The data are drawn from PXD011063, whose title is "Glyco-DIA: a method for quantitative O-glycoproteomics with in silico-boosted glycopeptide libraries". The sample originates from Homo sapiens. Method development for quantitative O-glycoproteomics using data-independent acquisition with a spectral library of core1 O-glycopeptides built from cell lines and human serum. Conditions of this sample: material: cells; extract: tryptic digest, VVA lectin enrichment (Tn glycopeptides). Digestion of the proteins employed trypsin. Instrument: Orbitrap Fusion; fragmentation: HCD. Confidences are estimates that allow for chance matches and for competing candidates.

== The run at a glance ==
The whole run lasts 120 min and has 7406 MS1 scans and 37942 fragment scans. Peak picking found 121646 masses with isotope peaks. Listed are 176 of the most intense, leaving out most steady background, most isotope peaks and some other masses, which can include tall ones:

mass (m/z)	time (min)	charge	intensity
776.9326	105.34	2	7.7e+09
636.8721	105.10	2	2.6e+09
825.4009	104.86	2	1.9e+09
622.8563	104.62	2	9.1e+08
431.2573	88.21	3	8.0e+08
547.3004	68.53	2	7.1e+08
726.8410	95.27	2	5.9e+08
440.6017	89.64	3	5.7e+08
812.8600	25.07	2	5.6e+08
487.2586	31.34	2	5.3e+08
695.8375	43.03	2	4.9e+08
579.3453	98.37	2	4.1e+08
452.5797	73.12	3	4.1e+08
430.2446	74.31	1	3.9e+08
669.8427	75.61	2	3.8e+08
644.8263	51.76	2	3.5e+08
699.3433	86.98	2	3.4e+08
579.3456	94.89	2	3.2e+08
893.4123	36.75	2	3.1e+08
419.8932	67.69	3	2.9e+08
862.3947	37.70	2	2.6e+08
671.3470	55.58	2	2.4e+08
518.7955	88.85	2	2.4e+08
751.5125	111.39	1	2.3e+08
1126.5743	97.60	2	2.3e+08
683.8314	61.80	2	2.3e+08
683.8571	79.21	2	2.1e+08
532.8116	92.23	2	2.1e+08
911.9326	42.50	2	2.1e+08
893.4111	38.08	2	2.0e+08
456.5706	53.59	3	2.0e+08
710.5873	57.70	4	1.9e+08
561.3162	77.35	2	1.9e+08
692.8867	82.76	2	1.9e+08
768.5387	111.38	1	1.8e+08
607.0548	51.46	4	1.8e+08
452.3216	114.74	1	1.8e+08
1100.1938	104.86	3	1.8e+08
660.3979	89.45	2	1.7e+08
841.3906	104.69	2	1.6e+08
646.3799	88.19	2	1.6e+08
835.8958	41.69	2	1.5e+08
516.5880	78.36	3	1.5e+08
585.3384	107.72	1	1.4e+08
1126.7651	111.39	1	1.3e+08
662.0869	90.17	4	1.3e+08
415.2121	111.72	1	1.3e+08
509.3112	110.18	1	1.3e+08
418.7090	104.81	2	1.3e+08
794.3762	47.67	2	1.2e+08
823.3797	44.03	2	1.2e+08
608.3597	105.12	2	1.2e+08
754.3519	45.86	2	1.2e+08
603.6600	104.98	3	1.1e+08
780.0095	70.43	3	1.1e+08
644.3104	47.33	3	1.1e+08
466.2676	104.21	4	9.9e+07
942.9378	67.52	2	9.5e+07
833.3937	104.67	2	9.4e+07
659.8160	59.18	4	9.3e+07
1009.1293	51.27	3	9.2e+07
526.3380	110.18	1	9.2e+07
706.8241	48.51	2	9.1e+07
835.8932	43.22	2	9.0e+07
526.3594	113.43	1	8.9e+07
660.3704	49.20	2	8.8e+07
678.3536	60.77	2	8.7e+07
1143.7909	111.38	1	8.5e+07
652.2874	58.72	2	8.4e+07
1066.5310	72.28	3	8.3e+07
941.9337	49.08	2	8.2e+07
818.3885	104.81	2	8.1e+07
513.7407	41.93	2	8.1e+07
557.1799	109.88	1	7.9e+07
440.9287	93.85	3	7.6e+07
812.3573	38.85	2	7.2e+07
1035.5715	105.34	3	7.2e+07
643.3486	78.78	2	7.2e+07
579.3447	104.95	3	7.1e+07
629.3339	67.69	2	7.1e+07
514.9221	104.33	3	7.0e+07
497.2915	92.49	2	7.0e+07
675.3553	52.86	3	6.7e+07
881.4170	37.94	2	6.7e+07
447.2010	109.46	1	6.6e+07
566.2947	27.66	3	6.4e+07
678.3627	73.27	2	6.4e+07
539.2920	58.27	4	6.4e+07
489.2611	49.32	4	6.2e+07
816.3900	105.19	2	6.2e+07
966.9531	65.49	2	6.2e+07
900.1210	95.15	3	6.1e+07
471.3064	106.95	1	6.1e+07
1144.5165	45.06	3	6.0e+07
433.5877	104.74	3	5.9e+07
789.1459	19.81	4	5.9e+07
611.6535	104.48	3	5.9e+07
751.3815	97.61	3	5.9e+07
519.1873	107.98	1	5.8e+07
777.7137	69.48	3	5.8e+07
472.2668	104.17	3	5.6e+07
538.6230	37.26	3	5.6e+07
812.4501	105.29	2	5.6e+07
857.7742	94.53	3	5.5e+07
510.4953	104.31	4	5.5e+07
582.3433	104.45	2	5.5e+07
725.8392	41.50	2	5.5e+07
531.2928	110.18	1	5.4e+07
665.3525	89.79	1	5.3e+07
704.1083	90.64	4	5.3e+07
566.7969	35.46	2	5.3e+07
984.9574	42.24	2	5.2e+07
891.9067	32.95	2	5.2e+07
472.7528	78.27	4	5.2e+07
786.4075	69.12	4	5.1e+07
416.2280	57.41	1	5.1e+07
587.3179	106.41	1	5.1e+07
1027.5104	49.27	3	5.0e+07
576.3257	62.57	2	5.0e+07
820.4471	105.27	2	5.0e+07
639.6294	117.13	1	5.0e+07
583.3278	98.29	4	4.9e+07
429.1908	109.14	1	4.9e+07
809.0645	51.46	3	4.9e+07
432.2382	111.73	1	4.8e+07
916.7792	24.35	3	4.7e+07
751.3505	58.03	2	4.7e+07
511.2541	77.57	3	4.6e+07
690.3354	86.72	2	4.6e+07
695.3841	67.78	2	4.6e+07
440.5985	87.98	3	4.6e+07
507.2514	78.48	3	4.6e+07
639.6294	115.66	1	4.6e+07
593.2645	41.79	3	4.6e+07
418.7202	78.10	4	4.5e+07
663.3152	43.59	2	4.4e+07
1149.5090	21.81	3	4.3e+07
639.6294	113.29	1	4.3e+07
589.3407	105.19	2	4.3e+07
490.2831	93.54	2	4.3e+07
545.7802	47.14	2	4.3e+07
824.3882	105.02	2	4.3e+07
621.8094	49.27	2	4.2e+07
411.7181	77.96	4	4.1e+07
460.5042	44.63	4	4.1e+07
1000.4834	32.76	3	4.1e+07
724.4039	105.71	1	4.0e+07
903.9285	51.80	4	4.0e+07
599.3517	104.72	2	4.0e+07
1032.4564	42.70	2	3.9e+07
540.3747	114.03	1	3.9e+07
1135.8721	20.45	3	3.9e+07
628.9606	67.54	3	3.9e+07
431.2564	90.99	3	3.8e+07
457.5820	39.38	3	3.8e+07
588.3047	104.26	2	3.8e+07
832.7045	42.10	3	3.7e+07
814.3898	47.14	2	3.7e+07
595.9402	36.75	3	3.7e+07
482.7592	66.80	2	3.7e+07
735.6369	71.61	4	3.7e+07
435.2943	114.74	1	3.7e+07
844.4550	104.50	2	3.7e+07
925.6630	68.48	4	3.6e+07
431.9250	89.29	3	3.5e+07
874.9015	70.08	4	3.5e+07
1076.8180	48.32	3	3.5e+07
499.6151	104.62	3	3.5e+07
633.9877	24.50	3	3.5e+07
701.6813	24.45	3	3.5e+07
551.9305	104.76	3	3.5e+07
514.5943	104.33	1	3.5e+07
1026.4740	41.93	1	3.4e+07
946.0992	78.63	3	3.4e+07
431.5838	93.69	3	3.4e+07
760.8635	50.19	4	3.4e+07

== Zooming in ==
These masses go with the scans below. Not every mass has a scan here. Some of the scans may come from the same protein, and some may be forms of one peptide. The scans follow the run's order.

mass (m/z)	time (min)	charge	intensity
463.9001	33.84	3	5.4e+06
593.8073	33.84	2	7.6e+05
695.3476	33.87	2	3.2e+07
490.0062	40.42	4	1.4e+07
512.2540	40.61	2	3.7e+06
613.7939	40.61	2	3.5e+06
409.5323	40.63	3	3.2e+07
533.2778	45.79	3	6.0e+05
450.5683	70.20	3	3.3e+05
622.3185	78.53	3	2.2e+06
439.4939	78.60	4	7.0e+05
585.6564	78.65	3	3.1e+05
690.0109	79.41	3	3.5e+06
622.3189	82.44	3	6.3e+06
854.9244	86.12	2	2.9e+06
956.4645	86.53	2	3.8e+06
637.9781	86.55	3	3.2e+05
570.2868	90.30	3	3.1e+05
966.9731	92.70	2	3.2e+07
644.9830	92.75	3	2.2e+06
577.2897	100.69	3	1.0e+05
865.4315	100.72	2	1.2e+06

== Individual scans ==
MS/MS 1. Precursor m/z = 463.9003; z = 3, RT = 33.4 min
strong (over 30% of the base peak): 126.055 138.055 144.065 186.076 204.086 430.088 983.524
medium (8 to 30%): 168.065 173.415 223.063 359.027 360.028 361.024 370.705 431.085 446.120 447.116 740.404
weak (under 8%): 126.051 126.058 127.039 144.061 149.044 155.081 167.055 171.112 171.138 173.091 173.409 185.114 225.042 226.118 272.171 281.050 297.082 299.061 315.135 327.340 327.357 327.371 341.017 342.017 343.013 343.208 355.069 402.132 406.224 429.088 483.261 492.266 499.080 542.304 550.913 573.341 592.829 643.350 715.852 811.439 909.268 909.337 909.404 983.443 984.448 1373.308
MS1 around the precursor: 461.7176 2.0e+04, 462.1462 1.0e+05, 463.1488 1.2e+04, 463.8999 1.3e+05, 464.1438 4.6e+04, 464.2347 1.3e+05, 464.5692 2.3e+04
Proposed peptide: ATAPTAQAPR + O-linked sugar of composition HexNAc2 (+406.159 Da) (site open)
Assignment confidence: 0.90
Source protein: Multiple epidermal growth factor-like domains protein 9 (MEGF9, Q9H1U4)
Assignments:
ion	m/z
Y0	983.524
HexNAc oxonium	204.086
HexNAc-H2O oxonium	186.076
HexNAc fragment oxonium	144.065
HexNAc fragment oxonium	138.055
y7^2+	370.705
HexNAc-2H2O oxonium	168.065
y7	740.404
y8^2+	406.224
b3-18	226.118
y6	643.350
b2-18	155.081
y8	811.439
Y0^2+	492.266
b2	173.091
y2	272.171
y5	542.304
y3	343.208

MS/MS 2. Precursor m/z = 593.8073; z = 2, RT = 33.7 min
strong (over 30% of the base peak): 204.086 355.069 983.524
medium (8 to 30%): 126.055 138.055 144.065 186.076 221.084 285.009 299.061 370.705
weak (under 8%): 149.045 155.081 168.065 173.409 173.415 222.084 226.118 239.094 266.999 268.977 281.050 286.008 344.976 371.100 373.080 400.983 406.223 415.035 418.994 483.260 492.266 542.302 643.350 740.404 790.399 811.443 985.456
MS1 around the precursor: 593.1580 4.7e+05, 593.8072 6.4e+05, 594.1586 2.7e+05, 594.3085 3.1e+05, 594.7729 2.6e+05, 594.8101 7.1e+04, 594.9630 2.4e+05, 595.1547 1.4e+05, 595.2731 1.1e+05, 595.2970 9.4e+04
Proposed peptide: ATAPTAQAPR + O-linked sugar of composition HexNAc1 (+203.079 Da) (site open)
Assignment confidence: 0.90
Source protein: Multiple epidermal growth factor-like domains protein 9 (MEGF9, Q9H1U4)
Assignments:
ion	m/z
Y0	983.524
HexNAc oxonium	204.086
HexNAc-H2O oxonium	186.076
HexNAc fragment oxonium	138.055
HexNAc fragment oxonium	144.065
y7^2+	370.705
y7	740.404
HexNAc-2H2O oxonium	168.065
y8^2+	406.223
b3-18	226.118
Y0^2+	492.266
y6	643.350
y8	811.443
b2-18	155.081
y5	542.302

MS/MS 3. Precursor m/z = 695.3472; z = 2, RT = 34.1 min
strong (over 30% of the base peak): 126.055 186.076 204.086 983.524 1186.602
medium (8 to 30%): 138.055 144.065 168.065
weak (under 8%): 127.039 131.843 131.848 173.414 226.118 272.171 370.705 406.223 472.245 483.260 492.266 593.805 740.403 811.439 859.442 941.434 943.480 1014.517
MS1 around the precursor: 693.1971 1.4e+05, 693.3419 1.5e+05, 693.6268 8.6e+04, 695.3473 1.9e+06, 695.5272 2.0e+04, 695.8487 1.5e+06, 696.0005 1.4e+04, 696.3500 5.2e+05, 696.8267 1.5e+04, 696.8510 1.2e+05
Proposed peptide: unknown

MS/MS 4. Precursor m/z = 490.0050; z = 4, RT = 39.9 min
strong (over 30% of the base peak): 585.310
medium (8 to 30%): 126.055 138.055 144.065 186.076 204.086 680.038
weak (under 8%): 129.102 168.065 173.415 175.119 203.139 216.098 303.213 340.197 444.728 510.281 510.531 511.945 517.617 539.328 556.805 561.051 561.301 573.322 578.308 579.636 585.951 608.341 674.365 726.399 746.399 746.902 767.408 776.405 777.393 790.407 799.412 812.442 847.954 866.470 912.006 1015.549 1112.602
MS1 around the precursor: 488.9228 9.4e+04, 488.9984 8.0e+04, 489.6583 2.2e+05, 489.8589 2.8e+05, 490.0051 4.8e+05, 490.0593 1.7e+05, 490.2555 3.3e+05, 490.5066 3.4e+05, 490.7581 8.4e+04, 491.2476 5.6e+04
Proposed peptide: no peptide assigned

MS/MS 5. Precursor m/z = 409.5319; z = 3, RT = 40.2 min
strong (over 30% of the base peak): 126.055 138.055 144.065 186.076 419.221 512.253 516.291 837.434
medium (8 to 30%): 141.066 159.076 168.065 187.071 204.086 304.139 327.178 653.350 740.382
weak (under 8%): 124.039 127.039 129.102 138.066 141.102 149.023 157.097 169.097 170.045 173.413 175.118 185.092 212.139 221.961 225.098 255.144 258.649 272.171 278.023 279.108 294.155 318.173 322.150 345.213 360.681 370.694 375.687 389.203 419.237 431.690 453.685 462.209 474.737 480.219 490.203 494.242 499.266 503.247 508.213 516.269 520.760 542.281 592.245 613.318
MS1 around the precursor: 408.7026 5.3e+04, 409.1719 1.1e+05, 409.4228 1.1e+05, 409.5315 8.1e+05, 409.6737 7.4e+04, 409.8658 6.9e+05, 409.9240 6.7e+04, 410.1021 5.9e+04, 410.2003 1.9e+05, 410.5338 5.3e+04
Proposed peptide: GEPS[Glycan:O-HexNAc1]HPFPR
Assignment confidence: 0.90
Source protein: Multiple epidermal growth factor-like domains protein 9 (MEGF9, Q9H1U4)
Assignments:
ion	m/z
y4	516.291
y7^2+	419.221
HexNAc fragment oxonium	138.055
Y0^2+	512.253
HexNAc fragment oxonium	144.065
HexNAc-H2O oxonium	186.076
y7	837.434
y5^2+	327.178
HexNAc oxonium	204.086
a2	159.076
HexNAc-2H2O oxonium	168.065
y5	653.350
b2	187.071
y6	740.382
int PSH-18	304.139
y2	272.171
y2-17	255.144
b5	508.213
int PSH	322.150
y6^2+	370.694
b5-18	490.203
y3	419.237
y1	175.118
int PS	185.092
int SH	225.098
a5	480.219
y4^2+	258.649
y8-18^2+	474.737
y4-17	499.266
int PS-28	157.097

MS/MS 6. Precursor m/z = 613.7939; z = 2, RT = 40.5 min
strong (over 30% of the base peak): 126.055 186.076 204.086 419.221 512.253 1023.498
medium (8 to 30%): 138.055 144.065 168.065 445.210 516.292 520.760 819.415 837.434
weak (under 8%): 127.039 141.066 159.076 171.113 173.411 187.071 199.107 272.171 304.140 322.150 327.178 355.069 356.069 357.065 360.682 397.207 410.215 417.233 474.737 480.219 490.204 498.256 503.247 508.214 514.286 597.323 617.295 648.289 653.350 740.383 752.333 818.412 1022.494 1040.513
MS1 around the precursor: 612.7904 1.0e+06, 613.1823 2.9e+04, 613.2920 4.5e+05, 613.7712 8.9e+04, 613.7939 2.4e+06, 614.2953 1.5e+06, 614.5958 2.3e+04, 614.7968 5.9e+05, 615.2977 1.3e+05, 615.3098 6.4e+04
Proposed peptide: GEPS[Glycan:O-HexNAc1]HPFPR
Assignment confidence: 0.90
Source protein: Multiple epidermal growth factor-like domains protein 9 (MEGF9, Q9H1U4)
Assignments:
ion	m/z
Y0^2+	512.253
Y0	1023.498
HexNAc oxonium	204.086
HexNAc-H2O oxonium	186.076
y7^2+	419.221
HexNAc fragment oxonium	144.065
HexNAc fragment oxonium	138.055
y4	516.292
y7	837.434
HexNAc-2H2O oxonium	168.065
y5^2+	327.178
b2	187.071
y5	653.350
b5	508.214
a2	159.076
y7-18^2+	410.215
y6	740.383
int PSH-18	304.140
y2	272.171
b5-18	490.204
int PSH	322.150
b7	752.333
y8-18^2+	474.737
a5	480.219

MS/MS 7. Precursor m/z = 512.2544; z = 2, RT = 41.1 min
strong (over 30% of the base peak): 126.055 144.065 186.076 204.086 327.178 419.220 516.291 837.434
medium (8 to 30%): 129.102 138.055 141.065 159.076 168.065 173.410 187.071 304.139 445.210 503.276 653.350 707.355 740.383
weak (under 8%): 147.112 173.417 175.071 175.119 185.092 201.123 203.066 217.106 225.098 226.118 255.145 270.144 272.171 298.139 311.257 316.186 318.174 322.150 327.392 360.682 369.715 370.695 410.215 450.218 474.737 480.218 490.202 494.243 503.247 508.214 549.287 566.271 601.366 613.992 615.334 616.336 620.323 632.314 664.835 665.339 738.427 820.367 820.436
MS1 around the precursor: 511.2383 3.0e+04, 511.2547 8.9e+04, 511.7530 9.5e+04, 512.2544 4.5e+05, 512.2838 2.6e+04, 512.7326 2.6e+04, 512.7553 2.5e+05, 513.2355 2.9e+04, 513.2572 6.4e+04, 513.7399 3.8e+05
Proposed peptide: GEPSHPFPR
Assignment confidence: 0.99
Source protein: Multiple epidermal growth factor-like domains protein 9 (MEGF9, Q9H1U4)
Assignments:
ion	m/z
y7^2+	419.220
y4	516.291
y5^2+	327.178
y7	837.434
a2	159.076
y5	653.350
b2	187.071
y6	740.383
int PSH-18	304.139
b5	508.214
y7-18^2+	410.215
y1	175.119
int PSH	322.150
precursor-18^2+	503.247
y2	272.171
int PS	185.092
b5-18	490.202
a5	480.218
y8-18^2+	474.737
y6^2+	370.695
int SH	225.098
y2-17	255.145
int PSHPF	566.271

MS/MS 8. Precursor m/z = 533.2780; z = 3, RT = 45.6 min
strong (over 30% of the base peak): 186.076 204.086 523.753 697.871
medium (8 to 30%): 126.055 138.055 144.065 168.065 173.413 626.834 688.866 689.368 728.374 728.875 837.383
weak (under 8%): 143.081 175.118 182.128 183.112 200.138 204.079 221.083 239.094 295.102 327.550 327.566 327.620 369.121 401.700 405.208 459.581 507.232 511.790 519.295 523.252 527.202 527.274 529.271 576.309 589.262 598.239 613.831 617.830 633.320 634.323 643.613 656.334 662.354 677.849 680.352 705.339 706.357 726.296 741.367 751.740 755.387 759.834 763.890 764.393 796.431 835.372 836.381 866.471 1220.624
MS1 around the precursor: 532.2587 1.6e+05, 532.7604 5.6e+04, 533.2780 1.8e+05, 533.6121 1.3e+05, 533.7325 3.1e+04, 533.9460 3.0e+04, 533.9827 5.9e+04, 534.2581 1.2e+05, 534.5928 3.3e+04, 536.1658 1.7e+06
Proposed peptide: AATERPLGPPTER, carrying O-linked sugar of composition HexNAc1 (+203.079 Da) at an undetermined site
Assignment confidence: 0.90
Source protein: Nidogen-1 (NID1, P14543)
Assignments:
ion	m/z
Y0^2+	697.871
HexNAc-H2O oxonium	186.076
HexNAc oxonium	204.086
HexNAc fragment oxonium	144.065
HexNAc fragment oxonium	138.055
y11^2+	626.834
HexNAc-2H2O oxonium	168.065
b2	143.081
y1	175.118
b8	796.431
y12^2+	662.354
y8	866.471
y3	405.208
y6	656.334
y9^2+	511.790
y10^2+	576.309
y11-18^2+	617.830
b12	1220.624
b5	529.271

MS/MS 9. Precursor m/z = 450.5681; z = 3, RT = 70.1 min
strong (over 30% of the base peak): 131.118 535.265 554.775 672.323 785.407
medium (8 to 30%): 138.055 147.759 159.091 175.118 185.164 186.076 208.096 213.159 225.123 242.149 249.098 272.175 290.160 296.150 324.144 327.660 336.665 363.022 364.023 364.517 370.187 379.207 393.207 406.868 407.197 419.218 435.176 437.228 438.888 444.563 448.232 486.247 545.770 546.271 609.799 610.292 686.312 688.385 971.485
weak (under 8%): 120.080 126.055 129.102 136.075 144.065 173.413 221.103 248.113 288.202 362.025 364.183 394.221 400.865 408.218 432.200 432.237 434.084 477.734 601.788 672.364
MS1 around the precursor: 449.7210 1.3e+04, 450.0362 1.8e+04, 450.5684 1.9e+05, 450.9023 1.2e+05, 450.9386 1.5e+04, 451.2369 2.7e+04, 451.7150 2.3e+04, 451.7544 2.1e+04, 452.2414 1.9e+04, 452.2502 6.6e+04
Proposed peptide: LQHWIHSC[Carbamidomethyl]LR
Assignment confidence: 0.99
Source protein: 1-phosphatidylinositol 4,5-bisphosphate phosphodiesterase delta-1 (PLCD1, P51178)
Assignments:
ion	m/z
y8^2+	554.775
y4	535.265
y5	672.323
y6	785.407
int HW	324.144
y7	971.485
int HW-28	296.150
y5^2+	336.665
y7^2+	486.247
y9-17^2+	610.292
y8^3+	370.187
b2	242.149
y9-18^2+	609.799
b2-17	225.123
Imm-W	159.091
y8-18^2+ isotope	546.271
y1	175.118
b3	379.207
y8-18^2+	545.770
y5-18^2+	327.660
y3	448.232
y6^2+	393.207
precursor-18^3+	444.563
int HWI	437.228
y2	288.202
y7-17^2+	477.734
b6^2+	408.218

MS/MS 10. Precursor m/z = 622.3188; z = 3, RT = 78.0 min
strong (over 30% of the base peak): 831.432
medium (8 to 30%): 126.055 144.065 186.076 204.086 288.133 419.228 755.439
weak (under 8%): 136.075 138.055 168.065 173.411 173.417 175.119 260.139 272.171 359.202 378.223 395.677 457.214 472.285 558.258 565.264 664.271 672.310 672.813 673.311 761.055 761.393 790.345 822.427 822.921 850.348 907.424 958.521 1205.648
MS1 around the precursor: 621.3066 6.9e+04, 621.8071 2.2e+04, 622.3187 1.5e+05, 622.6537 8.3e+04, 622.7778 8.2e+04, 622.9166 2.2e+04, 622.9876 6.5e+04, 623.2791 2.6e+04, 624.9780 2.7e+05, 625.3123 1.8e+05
Proposed peptide: RGGADTYSVPSVLSPR with O-linked sugar of composition HexNAc1 (+203.079 Da); the site is not settled
Assignment confidence: 0.90
Source protein: Nidogen-1 (NID1, P14543)
Assignments:
ion	m/z
Y0^2+	831.432
HexNAc oxonium	204.086
HexNAc-H2O oxonium	186.076
y7	755.439
HexNAc fragment oxonium	144.065
HexNAc fragment oxonium	138.055
y7^2+	378.223
b5	457.214
HexNAc-2H2O oxonium	168.065
b8-18	790.345
b9	907.424
b8-18^2+	395.677
b6	558.258
y1	175.119
y11	1205.648
y4	472.285
y3	359.202
y2	272.171
Imm-Y	136.075

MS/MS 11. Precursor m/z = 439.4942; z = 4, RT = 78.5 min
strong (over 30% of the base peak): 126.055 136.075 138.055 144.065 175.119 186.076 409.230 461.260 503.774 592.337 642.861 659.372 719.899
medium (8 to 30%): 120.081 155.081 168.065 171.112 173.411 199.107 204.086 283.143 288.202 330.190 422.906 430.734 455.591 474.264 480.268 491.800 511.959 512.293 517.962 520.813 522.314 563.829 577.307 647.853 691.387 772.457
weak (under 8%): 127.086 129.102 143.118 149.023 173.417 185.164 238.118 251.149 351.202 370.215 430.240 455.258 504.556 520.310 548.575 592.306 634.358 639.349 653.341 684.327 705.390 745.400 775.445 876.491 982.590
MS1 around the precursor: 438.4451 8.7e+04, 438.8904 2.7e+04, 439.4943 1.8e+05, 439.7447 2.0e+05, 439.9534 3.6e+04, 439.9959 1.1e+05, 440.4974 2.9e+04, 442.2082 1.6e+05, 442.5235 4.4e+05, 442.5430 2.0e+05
Proposed peptide: IGPTGSGPLLHIPHR with O-linked sugar of composition HexNAc1 (+203.079 Da) (unlocalised)
Assignment confidence: 0.90
Source protein: Coiled-coil domain-containing protein 112 (CCDC112, Q8NEF3)
Assignments:
ion	m/z
y13^3+	461.260
y3	409.230
y11^2+	592.337
y12^2+	642.861
HexNAc-H2O oxonium	186.076
HexNAc fragment oxonium	138.055
HexNAc fragment oxonium	144.065
y5	659.372
y14^2+	719.899
y1	175.119
y4	522.314
HexNAc oxonium	204.086
y13^2+	691.387
b2	171.112
Y0^3+	517.962
y10^2+	563.829
y14^3+	480.268
HexNAc-2H2O oxonium	168.065
y5^2+	330.190
y6	772.457
int GP	155.081
int PT	199.107
y8^2+	491.800
int GP-28	127.086
y8	982.590
y9^2+	520.310
int LH	251.149
a2	143.118
b4-18	351.202

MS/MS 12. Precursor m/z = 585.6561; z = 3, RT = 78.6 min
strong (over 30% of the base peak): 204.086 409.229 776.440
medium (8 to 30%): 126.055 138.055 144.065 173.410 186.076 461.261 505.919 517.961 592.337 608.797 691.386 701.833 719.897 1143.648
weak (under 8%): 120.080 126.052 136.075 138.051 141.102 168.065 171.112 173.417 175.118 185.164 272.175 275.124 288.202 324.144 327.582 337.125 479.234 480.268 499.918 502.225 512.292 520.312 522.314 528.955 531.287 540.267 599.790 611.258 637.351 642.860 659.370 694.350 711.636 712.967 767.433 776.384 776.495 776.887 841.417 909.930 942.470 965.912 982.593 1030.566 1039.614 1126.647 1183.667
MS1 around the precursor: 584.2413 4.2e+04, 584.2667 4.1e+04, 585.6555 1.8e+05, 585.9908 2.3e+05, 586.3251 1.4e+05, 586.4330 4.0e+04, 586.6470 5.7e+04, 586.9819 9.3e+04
Proposed peptide: IGPTGSGPLLHIPHR and O-linked sugar of composition HexNAc1 (+203.079 Da), position not fixed by the fragments
Assignment confidence: 0.90
Source protein: Coiled-coil domain-containing protein 112 (CCDC112, Q8NEF3)
Assignments:
ion	m/z
Y0^2+	776.440
HexNAc oxonium	204.086
y3	409.229
HexNAc-H2O oxonium	186.076
HexNAc fragment oxonium	138.055
HexNAc fragment oxonium	144.065
y14^2+	719.897
y13^2+	691.386
y13^3+	461.261
Y0^3+	517.961
b12	1143.648
y11^2+	592.337
y5	659.370
HexNAc-2H2O oxonium	168.065
y1	175.118
y12^2+	642.860
b11	1030.566
y4	522.314
y8	982.593
y10	1126.647
y9	1039.614
y14^3+	480.268
y11	1183.667
y9^2+	520.312
b2	171.112

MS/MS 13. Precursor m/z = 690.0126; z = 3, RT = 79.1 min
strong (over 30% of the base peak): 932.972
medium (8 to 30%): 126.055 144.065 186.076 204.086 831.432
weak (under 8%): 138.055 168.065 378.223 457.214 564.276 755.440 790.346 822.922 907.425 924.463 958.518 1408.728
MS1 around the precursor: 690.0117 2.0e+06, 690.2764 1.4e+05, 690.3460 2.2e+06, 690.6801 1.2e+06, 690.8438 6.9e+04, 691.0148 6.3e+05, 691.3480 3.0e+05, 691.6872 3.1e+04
Proposed peptide: unknown

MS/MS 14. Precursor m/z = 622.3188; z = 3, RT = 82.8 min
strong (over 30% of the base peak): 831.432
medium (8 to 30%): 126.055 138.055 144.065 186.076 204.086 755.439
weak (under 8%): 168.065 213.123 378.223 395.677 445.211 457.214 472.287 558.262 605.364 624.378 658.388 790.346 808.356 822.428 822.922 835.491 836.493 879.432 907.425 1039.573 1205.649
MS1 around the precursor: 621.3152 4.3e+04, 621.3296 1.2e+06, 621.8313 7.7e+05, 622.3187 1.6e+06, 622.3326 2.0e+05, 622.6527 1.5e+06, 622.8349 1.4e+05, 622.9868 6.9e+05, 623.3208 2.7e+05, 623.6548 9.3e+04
Proposed peptide: RGGADTYSVPSVLSPR and O-linked sugar of composition HexNAc1 (+203.079 Da), position not fixed by the fragments
Assignment confidence: 0.90
Source protein: Nidogen-1 (NID1, P14543)
Assignments:
ion	m/z
Y0^2+	831.432
HexNAc oxonium	204.086
HexNAc-H2O oxonium	186.076
y7	755.439
HexNAc fragment oxonium	144.065
HexNAc fragment oxonium	138.055
y8-18	836.493
b5	457.214
y7^2+	378.223
b9	907.425
b8-18	790.346
HexNAc-2H2O oxonium	168.065
y11	1205.649
b8-18^2+	395.677
b8	808.356
y4	472.287
y6	658.388
b9-18^2+	445.211
b6	558.262
a9	879.432

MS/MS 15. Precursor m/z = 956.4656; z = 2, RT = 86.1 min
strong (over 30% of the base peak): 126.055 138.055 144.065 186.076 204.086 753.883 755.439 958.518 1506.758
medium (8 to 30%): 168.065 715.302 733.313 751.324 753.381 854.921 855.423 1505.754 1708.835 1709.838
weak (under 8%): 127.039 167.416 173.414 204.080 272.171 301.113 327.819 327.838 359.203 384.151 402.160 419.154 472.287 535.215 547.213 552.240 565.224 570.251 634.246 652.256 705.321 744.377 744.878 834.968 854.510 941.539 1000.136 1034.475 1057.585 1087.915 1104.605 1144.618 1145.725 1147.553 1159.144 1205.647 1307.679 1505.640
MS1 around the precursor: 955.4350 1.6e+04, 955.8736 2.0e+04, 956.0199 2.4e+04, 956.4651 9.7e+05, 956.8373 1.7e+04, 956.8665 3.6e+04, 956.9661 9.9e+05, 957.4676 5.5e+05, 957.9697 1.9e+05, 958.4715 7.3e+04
Proposed peptide: GGADTYSVPSVLSPR and O-linked sugar of composition HexNAc2 (+406.159 Da), position not fixed by the fragments
Assignment confidence: 0.90
Source protein: Nidogen-1 (NID1, P14543)
Assignments:
ion	m/z
HexNAc oxonium	204.086
HexNAc-H2O oxonium	186.076
Y0 isotope	1506.758
y7	755.439
HexNAc fragment oxonium	138.055
Y0^2+ isotope	753.883
HexNAc fragment oxonium	144.065
Y1^2+ isotope	855.423
Y0	1505.754
Y0^2+	753.381
Y1^2+	854.921
b8	751.324
HexNAc-2H2O oxonium	168.065
Y1	1708.835
b8-18	733.313
y3	359.203
b5	402.160
y9	941.539
b6-18	547.213
b6	565.224
b7	652.256
b4	301.113
b7-18	634.246
y10	1104.605
y8	854.510
y2	272.171
b5-18	384.151
y4	472.287
b12	1147.553
y11	1205.647
b11	1034.475

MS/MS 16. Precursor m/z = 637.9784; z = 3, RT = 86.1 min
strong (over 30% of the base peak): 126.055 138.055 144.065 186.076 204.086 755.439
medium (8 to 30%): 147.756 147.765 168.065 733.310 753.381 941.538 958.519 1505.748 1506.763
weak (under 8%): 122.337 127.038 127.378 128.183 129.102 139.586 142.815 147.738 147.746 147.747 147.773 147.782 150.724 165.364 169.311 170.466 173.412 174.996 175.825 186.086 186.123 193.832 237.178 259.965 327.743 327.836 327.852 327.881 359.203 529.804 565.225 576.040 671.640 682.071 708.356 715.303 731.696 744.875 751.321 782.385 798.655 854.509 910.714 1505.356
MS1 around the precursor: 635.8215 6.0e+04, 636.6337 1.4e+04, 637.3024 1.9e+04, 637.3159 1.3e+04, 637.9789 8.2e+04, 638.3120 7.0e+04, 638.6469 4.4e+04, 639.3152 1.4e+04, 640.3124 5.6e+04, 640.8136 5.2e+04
Proposed peptide: no peptide assigned

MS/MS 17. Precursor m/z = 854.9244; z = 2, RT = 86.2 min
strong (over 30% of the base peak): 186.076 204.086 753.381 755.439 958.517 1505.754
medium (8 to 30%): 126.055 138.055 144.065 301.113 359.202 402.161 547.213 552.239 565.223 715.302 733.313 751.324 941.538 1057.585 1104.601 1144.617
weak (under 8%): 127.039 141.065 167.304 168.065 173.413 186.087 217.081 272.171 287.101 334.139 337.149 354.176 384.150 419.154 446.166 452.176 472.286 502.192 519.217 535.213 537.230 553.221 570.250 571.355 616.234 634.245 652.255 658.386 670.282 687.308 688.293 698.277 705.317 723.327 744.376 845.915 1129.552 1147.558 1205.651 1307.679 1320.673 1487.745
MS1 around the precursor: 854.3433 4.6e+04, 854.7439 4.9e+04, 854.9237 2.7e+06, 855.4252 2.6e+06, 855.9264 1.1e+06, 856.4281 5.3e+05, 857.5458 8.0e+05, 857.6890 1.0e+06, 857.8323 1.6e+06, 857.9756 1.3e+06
Proposed peptide: GGADTYSVPSVLSPR + O-linked sugar of composition HexNAc1 (+203.079 Da) (site open)
Assignment confidence: 0.90
Source protein: Nidogen-1 (NID1, P14543)
Assignments:
ion	m/z
y7	755.439
Y0	1505.754
HexNAc oxonium	204.086
HexNAc-H2O oxonium	186.076
Y0^2+	753.381
b8-18	733.313
HexNAc fragment oxonium	144.065
b8	751.324
y9	941.538
HexNAc fragment oxonium	138.055
y3	359.202
b6	565.223
b6-18	547.213
b5	402.161
b4	301.113
y10	1104.601
HexNAc-2H2O oxonium	168.065
y2	272.171
b7-18	634.245
b7	652.255
y4	472.286
b5-18	384.150
y11	1205.651
b3	186.087
int DT	217.081
b12	1147.558
a8	723.327
a6	537.230
y5	571.355
b12-18	1129.552
y6	658.386
y12	1320.673

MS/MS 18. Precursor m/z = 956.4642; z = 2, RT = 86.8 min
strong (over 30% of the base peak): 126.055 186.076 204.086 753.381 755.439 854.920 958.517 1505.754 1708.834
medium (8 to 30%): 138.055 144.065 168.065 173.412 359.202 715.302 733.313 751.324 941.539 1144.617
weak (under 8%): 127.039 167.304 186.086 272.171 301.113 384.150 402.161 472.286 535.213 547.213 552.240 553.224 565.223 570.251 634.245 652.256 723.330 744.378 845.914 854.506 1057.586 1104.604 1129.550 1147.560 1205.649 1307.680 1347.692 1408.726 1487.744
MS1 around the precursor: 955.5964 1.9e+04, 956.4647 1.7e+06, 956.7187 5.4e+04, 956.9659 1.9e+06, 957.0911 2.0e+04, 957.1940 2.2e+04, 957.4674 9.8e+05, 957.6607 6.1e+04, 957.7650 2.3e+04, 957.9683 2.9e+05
Proposed peptide: GGADTYSVPSVLSPR, carrying O-linked sugar of composition HexNAc2 (+406.159 Da) at an undetermined site
Assignment confidence: 0.90
Source protein: Nidogen-1 (NID1, P14543)
Assignments:
ion	m/z
HexNAc oxonium	204.086
HexNAc-H2O oxonium	186.076
Y0	1505.754
Y0^2+	753.381
y7	755.439
Y1^2+	854.920
Y1	1708.834
HexNAc fragment oxonium	138.055
HexNAc fragment oxonium	144.065
b8	751.324
b8-18	733.313
HexNAc-2H2O oxonium	168.065
y9	941.539
y3	359.202
b6	565.223
b6-18	547.213
b7	652.256
b5	402.161
y10	1104.604
b4	301.113
y8	854.506
y2	272.171
y4	472.286
b7-18	634.245
b12	1147.560
b5-18	384.150
y11	1205.649
b12-18	1129.550
b3	186.086
a8	723.330

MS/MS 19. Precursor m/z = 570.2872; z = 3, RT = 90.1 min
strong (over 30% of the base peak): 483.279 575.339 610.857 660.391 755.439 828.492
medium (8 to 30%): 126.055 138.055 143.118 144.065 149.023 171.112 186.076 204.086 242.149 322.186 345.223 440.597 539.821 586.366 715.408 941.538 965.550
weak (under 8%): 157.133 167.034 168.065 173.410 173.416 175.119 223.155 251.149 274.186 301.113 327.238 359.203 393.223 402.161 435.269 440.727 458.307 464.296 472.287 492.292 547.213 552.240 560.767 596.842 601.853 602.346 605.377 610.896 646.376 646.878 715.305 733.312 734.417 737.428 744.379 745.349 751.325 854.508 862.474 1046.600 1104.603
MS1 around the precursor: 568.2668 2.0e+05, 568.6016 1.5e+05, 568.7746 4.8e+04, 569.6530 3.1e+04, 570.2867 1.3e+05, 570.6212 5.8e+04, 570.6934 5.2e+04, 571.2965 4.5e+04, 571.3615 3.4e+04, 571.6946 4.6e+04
Proposed peptide: not identified

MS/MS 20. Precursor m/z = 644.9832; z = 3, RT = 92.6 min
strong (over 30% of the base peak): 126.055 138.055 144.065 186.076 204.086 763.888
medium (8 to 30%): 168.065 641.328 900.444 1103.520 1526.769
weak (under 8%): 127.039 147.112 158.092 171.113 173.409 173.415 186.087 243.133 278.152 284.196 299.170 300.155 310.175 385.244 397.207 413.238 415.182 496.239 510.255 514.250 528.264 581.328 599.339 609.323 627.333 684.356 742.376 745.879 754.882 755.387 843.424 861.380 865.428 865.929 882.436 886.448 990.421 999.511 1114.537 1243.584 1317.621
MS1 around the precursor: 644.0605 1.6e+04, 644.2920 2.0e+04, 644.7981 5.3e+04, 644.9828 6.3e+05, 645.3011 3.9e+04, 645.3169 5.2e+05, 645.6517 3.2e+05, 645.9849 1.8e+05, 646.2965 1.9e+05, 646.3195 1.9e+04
Proposed peptide: LGLEDVGTTPFSYK and O-linked sugar of composition HexNAc2 (+406.159 Da), position not fixed by the fragments
Assignment confidence: 0.90
Source protein: Nidogen-1 (NID1, P14543)
Assignments:
ion	m/z
HexNAc oxonium	204.086
HexNAc-H2O oxonium	186.076
Y0^2+	763.888
HexNAc fragment oxonium	144.065
HexNAc fragment oxonium	138.055
Y0	1526.769
y8	900.444
HexNAc-2H2O oxonium	168.065
y5	641.328
y9	999.511
b6	627.333
y10	1114.537
Y1^2+ isotope	865.929
b5	528.264
b4	413.238
y6	742.376
Y1^2+	865.428
y11	1243.584
b5-18	510.255
y7	843.424
b3	284.196
y3	397.207
int LE	243.133
b2	171.113
int GLED	415.182
int GLE	300.155
b6-18	609.323
a6	599.339
b7	684.356
b9	886.448
a4	385.244
y8-18	882.436
y1	147.112
y2	310.175

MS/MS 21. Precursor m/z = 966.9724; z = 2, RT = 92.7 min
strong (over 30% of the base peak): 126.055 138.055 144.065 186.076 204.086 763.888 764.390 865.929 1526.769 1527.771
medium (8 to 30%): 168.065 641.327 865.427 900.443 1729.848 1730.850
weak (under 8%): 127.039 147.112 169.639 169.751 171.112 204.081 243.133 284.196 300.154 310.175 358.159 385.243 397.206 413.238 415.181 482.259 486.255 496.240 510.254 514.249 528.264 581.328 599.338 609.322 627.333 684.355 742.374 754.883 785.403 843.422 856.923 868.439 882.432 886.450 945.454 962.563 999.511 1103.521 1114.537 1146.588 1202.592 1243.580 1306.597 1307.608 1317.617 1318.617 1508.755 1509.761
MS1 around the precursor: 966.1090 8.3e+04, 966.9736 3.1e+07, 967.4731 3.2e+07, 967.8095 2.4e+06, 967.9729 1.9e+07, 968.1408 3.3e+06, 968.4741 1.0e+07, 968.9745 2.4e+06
Proposed peptide: LGLEDVGTTPFSYK plus O-linked sugar of composition HexNAc2 (+406.159 Da), site not determined
Assignment confidence: 0.90
Source protein: Nidogen-1 (NID1, P14543)
Assignments:
ion	m/z
HexNAc oxonium	204.086
HexNAc-H2O oxonium	186.076
Y0^2+ isotope	764.390
Y0 isotope	1527.771
Y1^2+ isotope	865.929
Y0^2+	763.888
Y0	1526.769
HexNAc fragment oxonium	144.065
HexNAc fragment oxonium	138.055
Y1^2+	865.427
y8	900.443
HexNAc-2H2O oxonium	168.065
y5	641.327
Y1	1729.848
b6	627.333
y10	1114.537
b5	528.264
b4	413.238
y9	999.511
y6	742.374
b5-18	510.254
y3	397.206
b3	284.196
y11	1243.580
a6	599.338
y7	843.422
b2	171.112
b6-18	609.322
int GLE	300.154
int GLED	415.181
int LE	243.133
b9-18	868.439
y2	310.175
b7	684.355
b8	785.403
b9	886.450
int LED	358.159
y8-18	882.432
a4	385.243
y1	147.112

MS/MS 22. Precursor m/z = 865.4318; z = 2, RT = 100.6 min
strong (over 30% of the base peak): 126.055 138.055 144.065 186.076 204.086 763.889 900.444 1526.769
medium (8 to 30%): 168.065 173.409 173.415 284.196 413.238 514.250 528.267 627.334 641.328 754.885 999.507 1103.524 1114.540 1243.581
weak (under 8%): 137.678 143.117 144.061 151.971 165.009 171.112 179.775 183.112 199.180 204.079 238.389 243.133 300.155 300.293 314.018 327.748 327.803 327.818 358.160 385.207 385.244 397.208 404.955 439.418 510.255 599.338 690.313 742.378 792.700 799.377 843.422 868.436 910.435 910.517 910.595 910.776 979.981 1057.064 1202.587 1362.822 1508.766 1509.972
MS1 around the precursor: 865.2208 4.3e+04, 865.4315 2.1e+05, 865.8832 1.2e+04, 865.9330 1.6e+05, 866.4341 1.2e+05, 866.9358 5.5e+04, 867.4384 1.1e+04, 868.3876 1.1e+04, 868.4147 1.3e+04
Proposed peptide: LGLEDVGTTPFSYK with O-linked sugar of composition HexNAc1 (+203.079 Da) (unlocalised)
Assignment confidence: 0.90
Source protein: Nidogen-1 (NID1, P14543)
Assignments:
ion	m/z
Y0^2+	763.889
Y0	1526.769
HexNAc oxonium	204.086
HexNAc-H2O oxonium	186.076
y8	900.444
HexNAc fragment oxonium	138.055
HexNAc fragment oxonium	144.065
y5	641.328
b6	627.334
y9	999.507
HexNAc-2H2O oxonium	168.065
b5	528.267
y10	1114.540
b3	284.196
y11	1243.581
b4	413.238
y7	843.422
y6	742.378
b2	171.112
b5-18	510.255
int LE	243.133
y3	397.208
int LED	358.160
a4	385.244
a2	143.117
int GLE	300.155
b9-18	868.436
a6	599.338

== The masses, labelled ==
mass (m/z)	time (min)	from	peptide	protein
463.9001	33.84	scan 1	ATAPTAQAPR with O-linked sugar of composition HexNAc2 (+406.159 Da); the site is not settled	MEGF9
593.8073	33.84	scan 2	ATAPTAQAPR and O-linked sugar of composition HexNAc1 (+203.079 Da), position not fixed by the fragments	MEGF9
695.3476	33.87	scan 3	unassigned	-
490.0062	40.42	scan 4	unassigned	-
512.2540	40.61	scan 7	GEPSHPFPR	MEGF9
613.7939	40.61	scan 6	GEPS[Glycan:O-HexNAc1]HPFPR	MEGF9
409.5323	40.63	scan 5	GEPS[Glycan:O-HexNAc1]HPFPR	MEGF9
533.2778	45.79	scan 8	AATERPLGPPTER with O-linked sugar of composition HexNAc1 (+203.079 Da); the site is not settled	NID1
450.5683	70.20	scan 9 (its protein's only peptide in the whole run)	LQHWIHSC[Carbamidomethyl]LR	PLCD1 (rests on one peptide)
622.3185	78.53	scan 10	RGGADTYSVPSVLSPR with O-linked sugar of composition HexNAc1 (+203.079 Da); the site is not settled	NID1
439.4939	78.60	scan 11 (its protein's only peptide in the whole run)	IGPTGSGPLLHIPHR with O-linked sugar of composition HexNAc1 (+203.079 Da); the site is not settled	CCDC112 (rests on one peptide)
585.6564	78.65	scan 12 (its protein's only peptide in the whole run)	IGPTGSGPLLHIPHR with O-linked sugar of composition HexNAc1 (+203.079 Da); the site is not settled	CCDC112 (rests on one peptide)
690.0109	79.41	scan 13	unassigned	-
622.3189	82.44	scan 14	RGGADTYSVPSVLSPR, carrying O-linked sugar of composition HexNAc1 (+203.079 Da) at an undetermined site	NID1
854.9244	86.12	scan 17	GGADTYSVPSVLSPR with O-linked sugar of composition HexNAc1 (+203.079 Da); the site is not settled	NID1
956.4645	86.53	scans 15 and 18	GGADTYSVPSVLSPR plus O-linked sugar of composition HexNAc2 (+406.159 Da), site not determined	NID1
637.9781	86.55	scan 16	unassigned	-
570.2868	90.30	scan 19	unassigned	-
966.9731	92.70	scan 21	LGLEDVGTTPFSYK with O-linked sugar of composition HexNAc2 (+406.159 Da); the site is not settled	NID1
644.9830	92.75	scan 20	LGLEDVGTTPFSYK plus O-linked sugar of composition HexNAc2 (+406.159 Da), site not determined	NID1
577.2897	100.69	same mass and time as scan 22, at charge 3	LGLEDVGTTPFSYK and O-linked sugar of composition HexNAc1 (+203.079 Da), position not fixed by the fragments	NID1
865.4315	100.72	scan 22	LGLEDVGTTPFSYK, carrying O-linked sugar of composition HexNAc1 (+203.079 Da) at an undetermined site	NID1

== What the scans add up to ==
- Scans 1, 2, 5, 6 and 7: 2 peptides of Multiple epidermal growth factor-like domains protein 9 (MEGF9, Q9H1U4). These scans cover residues 61-79 of its 602 residues.
- Scans 8, 10, 14, 15, 17, 18, 20, 21 and 22: 4 peptides of Nidogen-1 (NID1, P14543). These scans cover residues 303-316, 320-335 and 337-349 of its 1247 residues.